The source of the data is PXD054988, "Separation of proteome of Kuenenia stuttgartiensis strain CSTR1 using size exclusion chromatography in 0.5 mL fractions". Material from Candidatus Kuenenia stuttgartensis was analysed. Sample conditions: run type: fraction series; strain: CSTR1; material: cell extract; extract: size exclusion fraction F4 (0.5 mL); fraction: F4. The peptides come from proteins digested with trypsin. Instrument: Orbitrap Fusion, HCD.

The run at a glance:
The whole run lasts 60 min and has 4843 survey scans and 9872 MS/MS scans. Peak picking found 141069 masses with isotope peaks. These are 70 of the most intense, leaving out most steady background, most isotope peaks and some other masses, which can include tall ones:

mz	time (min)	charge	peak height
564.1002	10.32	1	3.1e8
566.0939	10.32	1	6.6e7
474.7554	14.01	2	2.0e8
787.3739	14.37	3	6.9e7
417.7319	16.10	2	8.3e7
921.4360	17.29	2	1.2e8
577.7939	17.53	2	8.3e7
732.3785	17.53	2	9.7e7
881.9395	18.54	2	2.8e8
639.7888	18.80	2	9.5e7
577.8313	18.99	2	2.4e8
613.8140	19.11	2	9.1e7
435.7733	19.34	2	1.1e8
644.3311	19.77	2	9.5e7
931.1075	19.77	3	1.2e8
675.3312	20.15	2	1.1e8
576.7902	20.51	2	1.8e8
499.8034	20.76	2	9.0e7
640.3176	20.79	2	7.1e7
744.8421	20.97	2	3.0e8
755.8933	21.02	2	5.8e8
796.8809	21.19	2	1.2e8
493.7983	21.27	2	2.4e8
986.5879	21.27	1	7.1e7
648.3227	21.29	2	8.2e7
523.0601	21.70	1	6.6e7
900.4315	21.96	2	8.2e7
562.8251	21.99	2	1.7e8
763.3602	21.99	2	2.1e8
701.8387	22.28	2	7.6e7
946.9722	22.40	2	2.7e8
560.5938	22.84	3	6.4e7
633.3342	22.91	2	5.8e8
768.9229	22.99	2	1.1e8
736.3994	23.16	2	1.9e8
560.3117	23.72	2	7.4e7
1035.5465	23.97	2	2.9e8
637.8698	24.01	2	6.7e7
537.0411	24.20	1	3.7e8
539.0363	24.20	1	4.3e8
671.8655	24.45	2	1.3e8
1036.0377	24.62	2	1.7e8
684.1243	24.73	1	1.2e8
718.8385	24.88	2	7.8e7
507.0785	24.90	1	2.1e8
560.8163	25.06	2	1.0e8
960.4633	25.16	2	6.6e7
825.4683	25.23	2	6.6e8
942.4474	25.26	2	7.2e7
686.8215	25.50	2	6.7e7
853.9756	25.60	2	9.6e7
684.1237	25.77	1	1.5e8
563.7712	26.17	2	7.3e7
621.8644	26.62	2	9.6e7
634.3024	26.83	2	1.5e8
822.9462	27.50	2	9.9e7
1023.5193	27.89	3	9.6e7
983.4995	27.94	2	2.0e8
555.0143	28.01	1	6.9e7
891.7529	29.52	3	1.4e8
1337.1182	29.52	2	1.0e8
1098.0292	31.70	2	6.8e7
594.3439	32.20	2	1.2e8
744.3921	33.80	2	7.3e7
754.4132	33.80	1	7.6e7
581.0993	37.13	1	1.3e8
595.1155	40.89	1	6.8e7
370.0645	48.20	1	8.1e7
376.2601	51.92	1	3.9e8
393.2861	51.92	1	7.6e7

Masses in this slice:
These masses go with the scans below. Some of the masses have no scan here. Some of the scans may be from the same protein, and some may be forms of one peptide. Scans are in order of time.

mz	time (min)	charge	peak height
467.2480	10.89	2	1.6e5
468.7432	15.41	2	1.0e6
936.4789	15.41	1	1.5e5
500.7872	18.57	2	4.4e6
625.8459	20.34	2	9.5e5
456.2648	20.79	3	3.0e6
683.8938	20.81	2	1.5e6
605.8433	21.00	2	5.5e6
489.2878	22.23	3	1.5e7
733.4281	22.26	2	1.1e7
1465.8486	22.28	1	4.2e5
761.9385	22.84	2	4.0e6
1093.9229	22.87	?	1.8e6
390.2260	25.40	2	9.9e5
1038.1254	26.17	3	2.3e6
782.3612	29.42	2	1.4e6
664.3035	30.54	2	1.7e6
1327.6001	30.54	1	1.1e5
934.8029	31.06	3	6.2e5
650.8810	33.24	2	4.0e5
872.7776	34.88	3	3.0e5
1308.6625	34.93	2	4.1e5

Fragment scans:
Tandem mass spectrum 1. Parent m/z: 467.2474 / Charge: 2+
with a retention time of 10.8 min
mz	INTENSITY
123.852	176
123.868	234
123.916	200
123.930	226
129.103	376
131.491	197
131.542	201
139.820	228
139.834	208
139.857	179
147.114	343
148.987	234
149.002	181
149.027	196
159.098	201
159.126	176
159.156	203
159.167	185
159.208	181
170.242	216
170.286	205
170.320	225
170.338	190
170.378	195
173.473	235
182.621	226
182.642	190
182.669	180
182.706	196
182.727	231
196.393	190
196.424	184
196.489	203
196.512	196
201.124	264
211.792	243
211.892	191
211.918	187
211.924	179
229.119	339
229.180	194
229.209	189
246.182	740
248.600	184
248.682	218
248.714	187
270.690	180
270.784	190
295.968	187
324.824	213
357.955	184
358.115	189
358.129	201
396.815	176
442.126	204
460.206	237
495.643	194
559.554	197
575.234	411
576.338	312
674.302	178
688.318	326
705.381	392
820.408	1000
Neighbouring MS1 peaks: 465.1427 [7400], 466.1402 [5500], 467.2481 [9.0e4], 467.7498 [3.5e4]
Annotated peaks: {"y1": 147.114, "y2": 246.182, "y5": 576.338, "y6": 705.381, "y7": 820.408, "b2": 229.119, "b6": 688.318, "y1-H2O": 129.103, "a2": 201.124, "int(DESK)": 460.206}
Sequence: IDESKDVK
Confidence: 0.80
Competing matches: nothing close

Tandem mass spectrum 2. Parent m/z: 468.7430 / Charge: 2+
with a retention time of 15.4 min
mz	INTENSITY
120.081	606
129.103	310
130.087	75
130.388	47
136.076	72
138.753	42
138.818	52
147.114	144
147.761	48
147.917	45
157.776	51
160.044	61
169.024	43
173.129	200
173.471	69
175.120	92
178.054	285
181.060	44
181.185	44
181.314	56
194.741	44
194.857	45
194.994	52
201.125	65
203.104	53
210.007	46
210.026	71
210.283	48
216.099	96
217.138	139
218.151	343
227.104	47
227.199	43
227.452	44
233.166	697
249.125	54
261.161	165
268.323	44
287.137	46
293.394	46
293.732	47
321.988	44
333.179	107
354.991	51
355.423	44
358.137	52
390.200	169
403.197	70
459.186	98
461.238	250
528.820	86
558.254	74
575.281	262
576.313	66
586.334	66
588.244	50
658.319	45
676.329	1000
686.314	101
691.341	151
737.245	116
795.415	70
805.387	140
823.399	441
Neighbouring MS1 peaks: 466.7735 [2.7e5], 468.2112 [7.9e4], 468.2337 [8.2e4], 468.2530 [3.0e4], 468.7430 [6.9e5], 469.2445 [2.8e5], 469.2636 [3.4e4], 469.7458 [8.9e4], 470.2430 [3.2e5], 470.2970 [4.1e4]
Annotated peaks: {"y1": 147.114, "y2": 218.151, "y3": 333.179, "y4": 390.200, "y5": 461.238, "y6": 575.281, "y7": 676.329, "y8": 823.399, "b2": 261.161, "y1-H2O": 129.103, "y1-NH3": 130.087, "y2-NH3": 201.125, "y6-NH3": 558.254, "y7-H2O": 658.319, "y8-H2O": 805.387, "y8-H2O²⁺": 403.197, "a2": 233.166, "int(TN)": 216.099, "int(FT)": 249.125, "int(TNA)": 287.137, "int(NAGD)": 358.137, "immonium F": 120.081}
Sequence: IFTNAGDAK
Confidence: 0.99
Competing matches: nothing close

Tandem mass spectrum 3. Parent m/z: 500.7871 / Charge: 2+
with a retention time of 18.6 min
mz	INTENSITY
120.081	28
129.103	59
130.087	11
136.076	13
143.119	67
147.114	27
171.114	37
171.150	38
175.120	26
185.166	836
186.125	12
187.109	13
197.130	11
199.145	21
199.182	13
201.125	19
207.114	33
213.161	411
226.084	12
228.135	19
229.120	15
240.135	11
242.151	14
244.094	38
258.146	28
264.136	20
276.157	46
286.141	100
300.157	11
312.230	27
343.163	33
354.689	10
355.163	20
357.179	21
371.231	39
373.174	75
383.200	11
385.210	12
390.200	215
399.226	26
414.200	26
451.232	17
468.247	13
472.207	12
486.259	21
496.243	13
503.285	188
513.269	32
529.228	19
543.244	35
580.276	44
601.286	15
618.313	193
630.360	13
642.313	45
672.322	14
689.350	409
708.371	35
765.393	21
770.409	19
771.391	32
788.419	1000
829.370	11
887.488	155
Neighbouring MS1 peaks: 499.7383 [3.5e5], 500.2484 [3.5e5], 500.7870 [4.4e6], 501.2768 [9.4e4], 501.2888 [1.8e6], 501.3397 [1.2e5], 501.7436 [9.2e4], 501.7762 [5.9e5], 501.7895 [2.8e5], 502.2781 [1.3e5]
Annotated peaks: {"y1": 147.114, "y2": 276.157, "y3": 390.200, "y4": 503.285, "y5": 618.313, "y6": 689.350, "y7": 788.419, "y8": 887.488, "b2": 213.161, "b3": 312.230, "y1-H2O": 129.103, "y1-NH3": 130.087, "y2-H2O": 258.146, "y3-NH3": 373.174, "y4-NH3": 486.259, "y5-NH3": 601.286, "y6-NH3": 672.322, "y7-H2O": 770.409, "y7-NH3": 771.391, "a2": 185.166, "int(VA-CO)": 143.119, "int(VA)": 171.114, "int(VV-CO)": 171.150, "int(VV)": 199.145, "int(DI-CO)": 201.125, "int(NE-H2O)": 226.084, "int(IN)": 228.135, "int(DI)": 229.120, "int(NE)": 244.094, "int(VAD)": 286.141, "int(ADI)": 300.157, "int(DIN)": 343.163, "int(INE)": 357.179, "int(VVAD)": 385.210, "int(VADI)": 399.226, "int(ADIN)": 414.200, "int(DINE)": 472.207}
Sequence: IVVADINEK
Confidence: 0.99
Competing matches: nothing close

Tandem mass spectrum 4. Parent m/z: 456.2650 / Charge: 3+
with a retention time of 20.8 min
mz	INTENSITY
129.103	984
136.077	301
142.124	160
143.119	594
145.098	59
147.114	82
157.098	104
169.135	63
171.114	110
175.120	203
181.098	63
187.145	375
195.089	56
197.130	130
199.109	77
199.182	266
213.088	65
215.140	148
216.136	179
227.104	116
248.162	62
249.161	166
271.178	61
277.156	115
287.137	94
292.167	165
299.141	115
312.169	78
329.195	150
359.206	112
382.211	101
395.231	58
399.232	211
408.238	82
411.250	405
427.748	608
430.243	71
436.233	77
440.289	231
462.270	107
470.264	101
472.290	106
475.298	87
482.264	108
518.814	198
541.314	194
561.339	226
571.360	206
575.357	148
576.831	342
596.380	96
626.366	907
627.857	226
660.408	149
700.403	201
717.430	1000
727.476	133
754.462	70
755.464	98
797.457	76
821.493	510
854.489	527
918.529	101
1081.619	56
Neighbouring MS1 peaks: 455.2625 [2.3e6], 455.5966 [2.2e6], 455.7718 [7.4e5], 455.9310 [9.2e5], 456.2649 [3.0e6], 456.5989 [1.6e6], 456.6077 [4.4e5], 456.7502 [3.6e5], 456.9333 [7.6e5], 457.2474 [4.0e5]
Annotated peaks: {"y1": 175.120, "y4": 462.270, "y5": 561.339, "y6": 660.408, "y7": 717.430, "y8": 854.489, "y8²⁺": 427.748, "y11": 1081.619, "y11²⁺": 541.314, "y12²⁺": 576.831, "b2": 215.140, "y7-NH3": 700.403, "b2-H2O": 197.130, "b5-H2O": 382.211, "a2": 187.145, "int(TAGG)": 287.137}
Sequence: ITAGGIHGVVTSVR
Confidence: 0.99
Competing matches: nothing close

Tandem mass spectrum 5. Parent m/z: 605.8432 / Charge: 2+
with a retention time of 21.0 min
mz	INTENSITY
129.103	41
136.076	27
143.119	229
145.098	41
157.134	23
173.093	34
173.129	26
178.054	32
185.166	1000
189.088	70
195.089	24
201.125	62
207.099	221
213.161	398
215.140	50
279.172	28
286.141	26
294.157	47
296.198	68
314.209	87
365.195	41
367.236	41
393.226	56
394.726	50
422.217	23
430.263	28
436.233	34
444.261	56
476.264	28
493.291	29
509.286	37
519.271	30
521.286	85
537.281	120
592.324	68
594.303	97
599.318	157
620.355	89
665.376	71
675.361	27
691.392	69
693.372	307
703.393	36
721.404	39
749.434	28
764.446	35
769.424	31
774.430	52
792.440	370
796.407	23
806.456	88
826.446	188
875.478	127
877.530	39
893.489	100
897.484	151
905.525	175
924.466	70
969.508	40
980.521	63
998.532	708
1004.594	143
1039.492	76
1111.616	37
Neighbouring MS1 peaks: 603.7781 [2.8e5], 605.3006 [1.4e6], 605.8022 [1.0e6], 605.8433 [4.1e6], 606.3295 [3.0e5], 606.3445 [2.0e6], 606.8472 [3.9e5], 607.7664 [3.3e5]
Annotated peaks: {"y2": 207.099, "y6": 599.318, "y8": 769.424, "y9": 826.446, "y10": 897.484, "y11": 998.532, "y12": 1111.616, "b2": 213.161, "b3": 314.209, "b8": 749.434, "b9": 806.456, "b10": 905.525, "b11": 1004.594, "y2-H2O": 189.088, "y11-H2O": 980.521, "b3-H2O": 296.198, "b4-H2O": 367.236, "b9-H2O²⁺": 394.726, "b10-H2O²⁺": 444.261, "a2": 185.166, "a10": 877.530, "int(TA-CO)": 145.098, "int(TA)": 173.093, "int(VT-CO)": 173.129, "int(HG)": 195.089, "int(VT)": 201.125, "int(IT)": 215.140, "int(HGV)": 294.157, "int(GGIH)": 365.195, "int(HGVV)": 393.226}
Sequence: VITAGGIHGVVTS
Confidence: 0.99
Competing matches: nothing close

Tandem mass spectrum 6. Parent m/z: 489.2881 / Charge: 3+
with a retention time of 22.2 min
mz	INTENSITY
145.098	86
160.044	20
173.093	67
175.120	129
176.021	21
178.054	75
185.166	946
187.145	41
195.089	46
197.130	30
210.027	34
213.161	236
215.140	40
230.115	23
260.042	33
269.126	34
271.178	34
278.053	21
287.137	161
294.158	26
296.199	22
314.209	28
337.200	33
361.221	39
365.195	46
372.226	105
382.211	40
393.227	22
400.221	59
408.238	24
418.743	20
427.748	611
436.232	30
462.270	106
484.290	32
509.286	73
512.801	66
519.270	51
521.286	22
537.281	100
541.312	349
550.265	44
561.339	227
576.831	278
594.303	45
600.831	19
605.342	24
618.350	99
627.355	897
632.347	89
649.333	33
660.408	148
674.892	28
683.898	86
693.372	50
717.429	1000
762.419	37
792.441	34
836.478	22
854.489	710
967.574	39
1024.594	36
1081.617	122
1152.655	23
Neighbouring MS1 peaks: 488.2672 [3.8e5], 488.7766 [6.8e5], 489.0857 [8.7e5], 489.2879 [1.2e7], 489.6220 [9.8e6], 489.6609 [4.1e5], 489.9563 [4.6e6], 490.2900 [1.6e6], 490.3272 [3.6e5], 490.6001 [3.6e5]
Against scan 4, the neutral mass is about 99.07 Da heavier. Recurring here: scan 4's y5, y6, y7, y8, y8²⁺, y11, y11²⁺ and y12²⁺. Shifted by that mass: scan 4's b2 to 314.209 (b3 here).
Annotated peaks: {"y1": 175.120, "y3": 361.221, "y4": 462.270, "y5": 561.339, "y6": 660.408, "y7": 717.429, "y8": 854.489, "y8²⁺": 427.748, "y9": 967.574, "y9²⁺": 484.290, "y10": 1024.594, "y10²⁺": 512.801, "y11": 1081.617, "y11²⁺": 541.312, "y12": 1152.655, "y12²⁺": 576.831, "y13²⁺": 627.355, "y14²⁺": 683.898, "b2": 213.161, "b3": 314.209, "y8-H2O": 836.478, "y8-H2O²⁺": 418.743, "y13-H2O²⁺": 618.350, "y14-H2O²⁺": 674.892, "b3-H2O": 296.199, "a2": 185.166, "int(TA-CO)": 145.098, "int(TA)": 173.093, "int(IT-CO)": 187.145, "int(HG)": 195.089, "int(IT-H2O)": 197.130, "int(IT)": 215.140, "int(TAG)": 230.115, "int(TAGG)": 287.137, "int(HGV)": 294.158, "int(GGIH)": 365.195, "int(HGVV)": 393.227}
Sequence: VITAGGIHGVVTSVR
Confidence: 0.99
Competing matches: nothing close

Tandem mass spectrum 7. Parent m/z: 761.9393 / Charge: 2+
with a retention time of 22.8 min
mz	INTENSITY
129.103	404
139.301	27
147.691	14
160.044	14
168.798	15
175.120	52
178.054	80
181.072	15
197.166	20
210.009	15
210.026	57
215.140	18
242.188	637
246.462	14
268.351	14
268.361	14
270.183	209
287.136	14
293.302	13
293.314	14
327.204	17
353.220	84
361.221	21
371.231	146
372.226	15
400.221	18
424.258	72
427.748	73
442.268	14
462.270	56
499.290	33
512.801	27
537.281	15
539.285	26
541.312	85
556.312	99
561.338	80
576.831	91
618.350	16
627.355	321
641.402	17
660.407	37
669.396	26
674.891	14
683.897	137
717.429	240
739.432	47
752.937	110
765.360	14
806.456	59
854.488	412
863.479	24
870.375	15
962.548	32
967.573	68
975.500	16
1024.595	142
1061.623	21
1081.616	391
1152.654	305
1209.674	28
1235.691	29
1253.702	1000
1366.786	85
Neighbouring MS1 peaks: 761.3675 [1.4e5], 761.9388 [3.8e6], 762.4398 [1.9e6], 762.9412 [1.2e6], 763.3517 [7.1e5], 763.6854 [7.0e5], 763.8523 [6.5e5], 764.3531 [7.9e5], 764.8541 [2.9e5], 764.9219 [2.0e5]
Against scan 6, this peptide measures about 57.02 Da heavier. Shared peaks include that scan's y10, y10²⁺, y11, y11²⁺, y12, y12²⁺, y13²⁺ and y14²⁺. Shifted by that mass: scan 6's b2 to 270.183, b3 to 371.231.
Annotated peaks: {"y1": 175.120, "y3": 361.221, "y4": 462.270, "y5": 561.338, "y6": 660.407, "y7": 717.429, "y8": 854.488, "y8²⁺": 427.748, "y9": 967.573, "y10": 1024.595, "y10²⁺": 512.801, "y11": 1081.616, "y11²⁺": 541.312, "y12": 1152.654, "y12²⁺": 576.831, "y13": 1253.702, "y13²⁺": 627.355, "y14": 1366.786, "y14²⁺": 683.897, "b2": 270.183, "b3": 371.231, "b4": 442.268, "b5": 499.290, "b6": 556.312, "b7": 669.396, "b8": 806.456, "b9": 863.479, "b10": 962.548, "b11": 1061.623, "b14²⁺": 674.891, "y13-H2O": 1235.691, "y13-H2O²⁺": 618.350, "b3-H2O": 353.220, "b4-H2O": 424.258, "a1": 129.103, "a2": 242.188, "a7": 641.402, "precursor-H2O²⁺": 752.937, "int(IT)": 215.140, "int(TAGG)": 287.136}
Sequence: [Carbamidomethyl]-VITAGGIHGVVTSVR
Confidence: 0.55
Competing matches: nothing close

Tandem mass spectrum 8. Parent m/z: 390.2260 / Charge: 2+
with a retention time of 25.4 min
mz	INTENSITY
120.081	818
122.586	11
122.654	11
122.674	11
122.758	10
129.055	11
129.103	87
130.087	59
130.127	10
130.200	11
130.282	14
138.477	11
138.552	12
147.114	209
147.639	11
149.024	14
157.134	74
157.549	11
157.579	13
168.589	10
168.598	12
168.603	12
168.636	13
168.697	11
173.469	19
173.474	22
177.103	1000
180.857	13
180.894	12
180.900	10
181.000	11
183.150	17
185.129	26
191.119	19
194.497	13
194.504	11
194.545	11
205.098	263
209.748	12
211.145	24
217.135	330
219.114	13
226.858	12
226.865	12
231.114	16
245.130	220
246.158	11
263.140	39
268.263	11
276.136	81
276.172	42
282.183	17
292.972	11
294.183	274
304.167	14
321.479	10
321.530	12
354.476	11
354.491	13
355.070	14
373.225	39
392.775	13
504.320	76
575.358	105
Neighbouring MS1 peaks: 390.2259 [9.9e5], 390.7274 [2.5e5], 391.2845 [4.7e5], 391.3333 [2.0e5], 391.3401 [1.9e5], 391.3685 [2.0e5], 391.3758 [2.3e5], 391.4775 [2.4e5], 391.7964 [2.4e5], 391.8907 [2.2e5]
Annotated peaks: none made
Sequence: not identified

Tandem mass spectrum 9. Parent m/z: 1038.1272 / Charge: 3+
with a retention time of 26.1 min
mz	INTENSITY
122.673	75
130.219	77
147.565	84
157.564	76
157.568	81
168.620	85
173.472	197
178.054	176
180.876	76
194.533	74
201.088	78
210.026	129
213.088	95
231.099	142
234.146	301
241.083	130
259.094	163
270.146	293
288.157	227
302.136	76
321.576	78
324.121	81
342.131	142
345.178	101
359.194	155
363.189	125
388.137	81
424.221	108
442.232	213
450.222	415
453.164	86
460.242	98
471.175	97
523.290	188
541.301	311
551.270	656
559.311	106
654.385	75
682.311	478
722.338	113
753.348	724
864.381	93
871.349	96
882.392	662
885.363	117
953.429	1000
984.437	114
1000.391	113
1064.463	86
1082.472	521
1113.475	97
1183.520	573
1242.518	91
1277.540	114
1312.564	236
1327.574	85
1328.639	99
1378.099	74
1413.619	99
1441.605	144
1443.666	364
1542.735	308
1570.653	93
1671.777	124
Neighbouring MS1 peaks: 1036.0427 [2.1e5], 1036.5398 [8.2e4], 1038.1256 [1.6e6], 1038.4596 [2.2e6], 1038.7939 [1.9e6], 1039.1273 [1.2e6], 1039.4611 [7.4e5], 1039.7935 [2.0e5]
Annotated peaks: {"y2": 234.146, "y3": 363.189, "y4": 450.222, "y5": 551.270, "y6": 682.311, "y7": 753.348, "y8": 882.392, "y9": 953.429, "y10": 1082.472, "y11": 1183.520, "y12": 1312.564, "y13": 1441.605, "y14": 1570.653, "y23²⁺": 1277.540, "b3": 288.157, "b4": 359.194, "b5": 460.242, "b6": 559.311, "b13": 1328.639, "b14": 1443.666, "b14²⁺": 722.338, "b15": 1542.735, "b16": 1671.777, "y3-H2O": 345.178, "y8-H2O": 864.381, "y10-H2O": 1064.463, "b3-H2O": 270.146, "b5-H2O": 442.232, "b6-H2O": 541.301, "b7-H2O": 654.385, "int(EA)": 201.088, "int(ET-H2O)": 213.088, "int(ET)": 231.099, "int(EE-H2O)": 241.083, "int(EE)": 259.094, "int(SDV)": 302.136, "int(EEE)": 388.137}
Sequence: SSIATVLETSHDSDVEEETEAEAMTSESK
Confidence: 0.99
Competing matches: nothing close

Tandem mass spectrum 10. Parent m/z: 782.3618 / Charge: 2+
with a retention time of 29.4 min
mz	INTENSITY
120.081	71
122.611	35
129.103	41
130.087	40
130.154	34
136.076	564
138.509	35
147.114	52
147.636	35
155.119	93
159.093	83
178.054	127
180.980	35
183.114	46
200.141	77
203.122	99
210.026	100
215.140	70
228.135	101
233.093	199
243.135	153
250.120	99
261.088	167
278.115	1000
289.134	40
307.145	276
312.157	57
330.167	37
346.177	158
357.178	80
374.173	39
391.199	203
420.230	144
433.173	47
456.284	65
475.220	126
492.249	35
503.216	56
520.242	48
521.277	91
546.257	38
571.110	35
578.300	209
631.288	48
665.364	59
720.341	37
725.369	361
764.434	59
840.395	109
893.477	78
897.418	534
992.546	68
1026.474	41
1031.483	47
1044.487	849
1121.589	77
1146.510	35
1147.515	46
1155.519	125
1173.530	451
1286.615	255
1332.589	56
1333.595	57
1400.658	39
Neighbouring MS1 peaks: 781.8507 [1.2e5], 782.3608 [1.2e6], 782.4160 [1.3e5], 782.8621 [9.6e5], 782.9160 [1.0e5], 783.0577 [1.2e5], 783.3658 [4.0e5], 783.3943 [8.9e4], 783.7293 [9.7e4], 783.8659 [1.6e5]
Annotated peaks: {"y1": 147.114, "y2": 307.145, "y3": 420.230, "y4": 521.277, "y5": 578.300, "y6": 725.369, "y7": 840.395, "y8": 897.418, "y9": 1044.487, "y10": 1173.530, "y11": 1286.615, "y12": 1400.658, "b2": 278.115, "b3": 391.199, "b4": 520.242, "y1-H2O": 129.103, "y1-NH3": 130.087, "y2-H2O": 289.134, "y9-H2O": 1026.474, "y10-H2O": 1155.519, "b2-NH3": 261.088, "b3-NH3": 374.173, "b4-NH3": 503.216, "a2": 250.120, "a4": 492.249, "int(NL-CO)": 200.141, "int(TL)": 215.140, "int(NL)": 228.135, "int(LE)": 243.135, "int(NLE)": 357.178, "immonium F": 120.081, "immonium Y": 136.076}
Sequence: YNLEFGDFGTLC[Carbamidomethyl]K
Confidence: 0.99
Competing matches: nothing close

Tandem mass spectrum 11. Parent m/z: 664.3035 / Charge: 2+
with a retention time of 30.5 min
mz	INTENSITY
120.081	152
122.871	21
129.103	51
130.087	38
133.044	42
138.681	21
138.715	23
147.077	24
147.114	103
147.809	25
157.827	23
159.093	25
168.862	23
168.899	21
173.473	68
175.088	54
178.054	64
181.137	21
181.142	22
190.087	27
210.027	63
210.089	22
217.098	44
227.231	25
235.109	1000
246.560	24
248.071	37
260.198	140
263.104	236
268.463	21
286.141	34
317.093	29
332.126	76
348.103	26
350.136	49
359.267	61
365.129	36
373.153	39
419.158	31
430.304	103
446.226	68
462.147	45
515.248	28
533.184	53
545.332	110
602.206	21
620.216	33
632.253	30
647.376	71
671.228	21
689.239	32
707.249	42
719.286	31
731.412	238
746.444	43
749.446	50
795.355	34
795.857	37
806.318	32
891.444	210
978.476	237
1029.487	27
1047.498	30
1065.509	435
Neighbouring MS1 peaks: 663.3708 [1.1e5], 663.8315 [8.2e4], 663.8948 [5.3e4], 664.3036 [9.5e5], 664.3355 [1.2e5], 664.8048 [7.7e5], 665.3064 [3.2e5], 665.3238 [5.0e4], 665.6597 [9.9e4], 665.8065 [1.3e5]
Annotated peaks: {"y1": 147.114, "y2": 260.198, "y3": 359.267, "y4": 430.304, "y5": 545.332, "y6": 731.412, "y7": 891.444, "y7²⁺": 446.226, "y8": 978.476, "y9": 1065.509, "b2": 263.104, "b3": 350.136, "y1-H2O": 129.103, "y1-NH3": 130.087, "y9-H2O": 1047.498, "b3-H2O": 332.126, "b4-H2O": 419.158, "a2": 235.109, "int(SC[Carbamidomethyl])": 248.071, "int(DAV)": 286.141, "int(WDA)": 373.153, "int(C[Carbamidomethyl]WD)": 462.147, "int(C[Carbamidomethyl]WDA)": 533.184, "immonium F": 120.081, "immonium C(cam)": 133.044, "immonium W": 159.093}
Sequence: DFSSC[Carbamidomethyl]WDAVLK
Confidence: 0.99
Competing matches: nothing close

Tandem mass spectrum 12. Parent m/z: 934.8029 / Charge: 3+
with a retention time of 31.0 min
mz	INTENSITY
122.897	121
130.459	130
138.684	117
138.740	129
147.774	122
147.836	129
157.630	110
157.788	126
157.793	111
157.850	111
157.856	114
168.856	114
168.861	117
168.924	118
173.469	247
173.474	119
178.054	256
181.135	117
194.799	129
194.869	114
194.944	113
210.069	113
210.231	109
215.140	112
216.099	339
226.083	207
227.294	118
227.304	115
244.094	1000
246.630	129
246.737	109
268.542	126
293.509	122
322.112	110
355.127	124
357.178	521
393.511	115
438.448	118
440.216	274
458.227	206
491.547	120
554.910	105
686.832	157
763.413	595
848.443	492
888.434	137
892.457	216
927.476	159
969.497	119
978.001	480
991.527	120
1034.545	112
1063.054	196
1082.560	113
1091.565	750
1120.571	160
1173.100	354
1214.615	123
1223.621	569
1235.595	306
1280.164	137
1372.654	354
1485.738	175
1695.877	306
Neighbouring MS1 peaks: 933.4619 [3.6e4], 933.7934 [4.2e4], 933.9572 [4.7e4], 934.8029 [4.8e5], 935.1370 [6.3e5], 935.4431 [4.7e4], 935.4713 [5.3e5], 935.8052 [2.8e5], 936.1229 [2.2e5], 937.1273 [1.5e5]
Annotated peaks: {"y7": 763.413, "y8": 892.457, "y9": 991.527, "y10": 1120.571, "y11": 1235.595, "y12": 1372.654, "y12²⁺": 686.832, "y13": 1485.738, "y15": 1695.877, "y15²⁺": 848.443, "y17²⁺": 927.476, "y18²⁺": 978.001, "y19²⁺": 1034.545, "y20²⁺": 1063.054, "y21²⁺": 1091.565, "y22²⁺": 1173.100, "y23²⁺": 1223.621, "y24²⁺": 1280.164, "b2": 244.094, "b3": 357.178, "b4": 458.227, "y18-NH3²⁺": 969.497, "y21-H2O²⁺": 1082.560, "y23-H2O²⁺": 1214.615, "b2-H2O": 226.083, "b4-H2O": 440.216, "a2": 216.099, "int(IT)": 215.140}
Sequence: NEITYGGITGTPLLHDEVEPSSIFGR
Confidence: 0.99
Competing matches: nothing close

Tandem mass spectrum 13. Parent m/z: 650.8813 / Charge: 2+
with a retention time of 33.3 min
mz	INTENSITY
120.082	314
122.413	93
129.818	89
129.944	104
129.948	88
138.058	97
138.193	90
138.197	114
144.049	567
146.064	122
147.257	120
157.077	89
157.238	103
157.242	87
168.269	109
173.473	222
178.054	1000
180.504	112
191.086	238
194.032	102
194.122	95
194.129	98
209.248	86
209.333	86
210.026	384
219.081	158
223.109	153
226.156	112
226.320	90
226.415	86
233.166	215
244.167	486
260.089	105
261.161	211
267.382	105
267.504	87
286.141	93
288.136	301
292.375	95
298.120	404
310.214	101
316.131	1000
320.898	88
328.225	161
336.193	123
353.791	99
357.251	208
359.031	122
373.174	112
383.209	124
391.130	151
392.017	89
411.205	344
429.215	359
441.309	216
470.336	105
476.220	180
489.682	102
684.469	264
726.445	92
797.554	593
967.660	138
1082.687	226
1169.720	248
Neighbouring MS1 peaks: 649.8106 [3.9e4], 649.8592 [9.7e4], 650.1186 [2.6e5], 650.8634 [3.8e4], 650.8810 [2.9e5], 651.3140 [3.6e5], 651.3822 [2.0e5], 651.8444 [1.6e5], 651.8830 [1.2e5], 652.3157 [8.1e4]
Annotated peaks: {"y2": 244.167, "y3": 357.251, "y4": 470.336, "y6": 684.469, "y7": 797.554, "y9": 967.660, "y10": 1082.687, "y11": 1169.720, "b2": 219.081, "b4": 391.130, "y2-H2O": 226.156, "a2": 191.086, "int(SDG)": 260.089, "int(DGI)": 286.141, "int(ILT-H2O)": 310.214, "int(ILT)": 328.225, "int(SDGI)": 373.174, "int(ILTI)": 441.309}
Sequence: MSDGILTIILPK
Confidence: 0.99
Competing matches: nothing close

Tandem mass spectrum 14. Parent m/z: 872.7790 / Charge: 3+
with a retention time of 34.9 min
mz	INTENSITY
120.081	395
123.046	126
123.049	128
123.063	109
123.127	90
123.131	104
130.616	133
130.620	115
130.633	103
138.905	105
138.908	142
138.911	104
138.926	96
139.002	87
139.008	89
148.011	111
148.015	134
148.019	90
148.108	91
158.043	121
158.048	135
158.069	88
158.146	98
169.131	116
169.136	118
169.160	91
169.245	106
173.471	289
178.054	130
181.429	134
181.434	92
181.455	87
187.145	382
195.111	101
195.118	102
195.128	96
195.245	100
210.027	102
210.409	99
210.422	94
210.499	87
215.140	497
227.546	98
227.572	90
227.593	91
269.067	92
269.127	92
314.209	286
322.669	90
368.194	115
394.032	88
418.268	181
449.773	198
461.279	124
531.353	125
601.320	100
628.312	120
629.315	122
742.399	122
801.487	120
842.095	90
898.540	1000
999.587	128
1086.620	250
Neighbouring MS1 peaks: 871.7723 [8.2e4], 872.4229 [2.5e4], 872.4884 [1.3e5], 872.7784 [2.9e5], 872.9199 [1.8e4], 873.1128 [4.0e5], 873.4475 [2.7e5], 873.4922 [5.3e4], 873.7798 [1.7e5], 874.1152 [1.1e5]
Annotated peaks: {"y4": 418.268, "y5": 531.353, "y8": 801.487, "y9": 898.540, "y9²⁺": 449.773, "y10": 999.587, "y11": 1086.620, "b2": 215.140, "b3": 314.209, "b4": 461.279, "a2": 187.145, "int(PGN)": 269.127, "int(PGNV)": 368.194, "immonium F": 120.081}
Sequence: TLVFLSDGFDNSSFSTPGNVISLAK
Confidence: 0.90
Competing matches: nothing close

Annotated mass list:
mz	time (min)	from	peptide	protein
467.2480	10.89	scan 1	IDESKDVK (uncertain)	Sec translocon accessory complex subunit YajC (Q1Q040), if the peptide is right
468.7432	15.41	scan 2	IFTNAGDAK	VWFA domain-containing protein (Q1PXY1)
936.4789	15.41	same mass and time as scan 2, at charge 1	IFTNAGDAK	VWFA domain-containing protein (Q1PXY1)
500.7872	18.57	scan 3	IVVADINEK	VWFA domain-containing protein (Q1PXY1)
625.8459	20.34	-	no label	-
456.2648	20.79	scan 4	ITAGGIHGVVTSVR	Sec translocon accessory complex subunit YajC (Q1Q040)
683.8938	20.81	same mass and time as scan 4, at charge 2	ITAGGIHGVVTSVR	Sec translocon accessory complex subunit YajC (Q1Q040)
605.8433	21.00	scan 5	VITAGGIHGVVTS	Sec translocon accessory complex subunit YajC (Q1Q040)
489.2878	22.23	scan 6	VITAGGIHGVVTSVR	Sec translocon accessory complex subunit YajC (Q1Q040)
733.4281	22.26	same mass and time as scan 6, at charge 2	VITAGGIHGVVTSVR	Sec translocon accessory complex subunit YajC (Q1Q040)
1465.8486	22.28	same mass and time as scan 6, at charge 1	VITAGGIHGVVTSVR	Sec translocon accessory complex subunit YajC (Q1Q040)
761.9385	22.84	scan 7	[Carbamidomethyl]-VITAGGIHGVVTSVR (uncertain)	Sec translocon accessory complex subunit YajC (Q1Q040), if the peptide is right
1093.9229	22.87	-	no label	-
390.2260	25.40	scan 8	no label	-
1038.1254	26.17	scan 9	SSIATVLETSHDSDVEEETEAEAMTSESK	Sec translocon accessory complex subunit YajC (Q1Q040)
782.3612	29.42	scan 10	YNLEFGDFGTLC[Carbamidomethyl]K	VWFA domain-containing protein (Q1PXY1)
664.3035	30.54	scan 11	DFSSC[Carbamidomethyl]WDAVLK	VWFA domain-containing protein (Q1PXY1)
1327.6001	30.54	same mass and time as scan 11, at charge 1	DFSSC[Carbamidomethyl]WDAVLK	VWFA domain-containing protein (Q1PXY1)
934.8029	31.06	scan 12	NEITYGGITGTPLLHDEVEPSSIFGR	VWFA domain-containing protein (Q1PXY1)
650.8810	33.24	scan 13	MSDGILTIILPK	hsp
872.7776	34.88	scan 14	TLVFLSDGFDNSSFSTPGNVISLAK	VWFA domain-containing protein (Q1PXY1)
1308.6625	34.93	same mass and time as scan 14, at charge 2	TLVFLSDGFDNSSFSTPGNVISLAK	VWFA domain-containing protein (Q1PXY1)

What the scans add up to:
- Scans 2, 3, 10, 11, 12 and 14: 6 peptides of VWFA domain-containing protein (KsCSTR_03400, Q1PXY1, Kuenenia stuttgartiensis). These scans cover residues 134-142, 403-413, 429-453, 527-552 and 635-656 of its 701 residues.
- Scans 4, 5, 6 and 9: 4 peptides of Sec translocon accessory complex subunit YajC (KsCSTR_05340, Q1Q040, Kuenenia stuttgartiensis). These scans cover residues 57-71 and 92-120 of its 133 residues. Scans 1 and 7 may belong here too.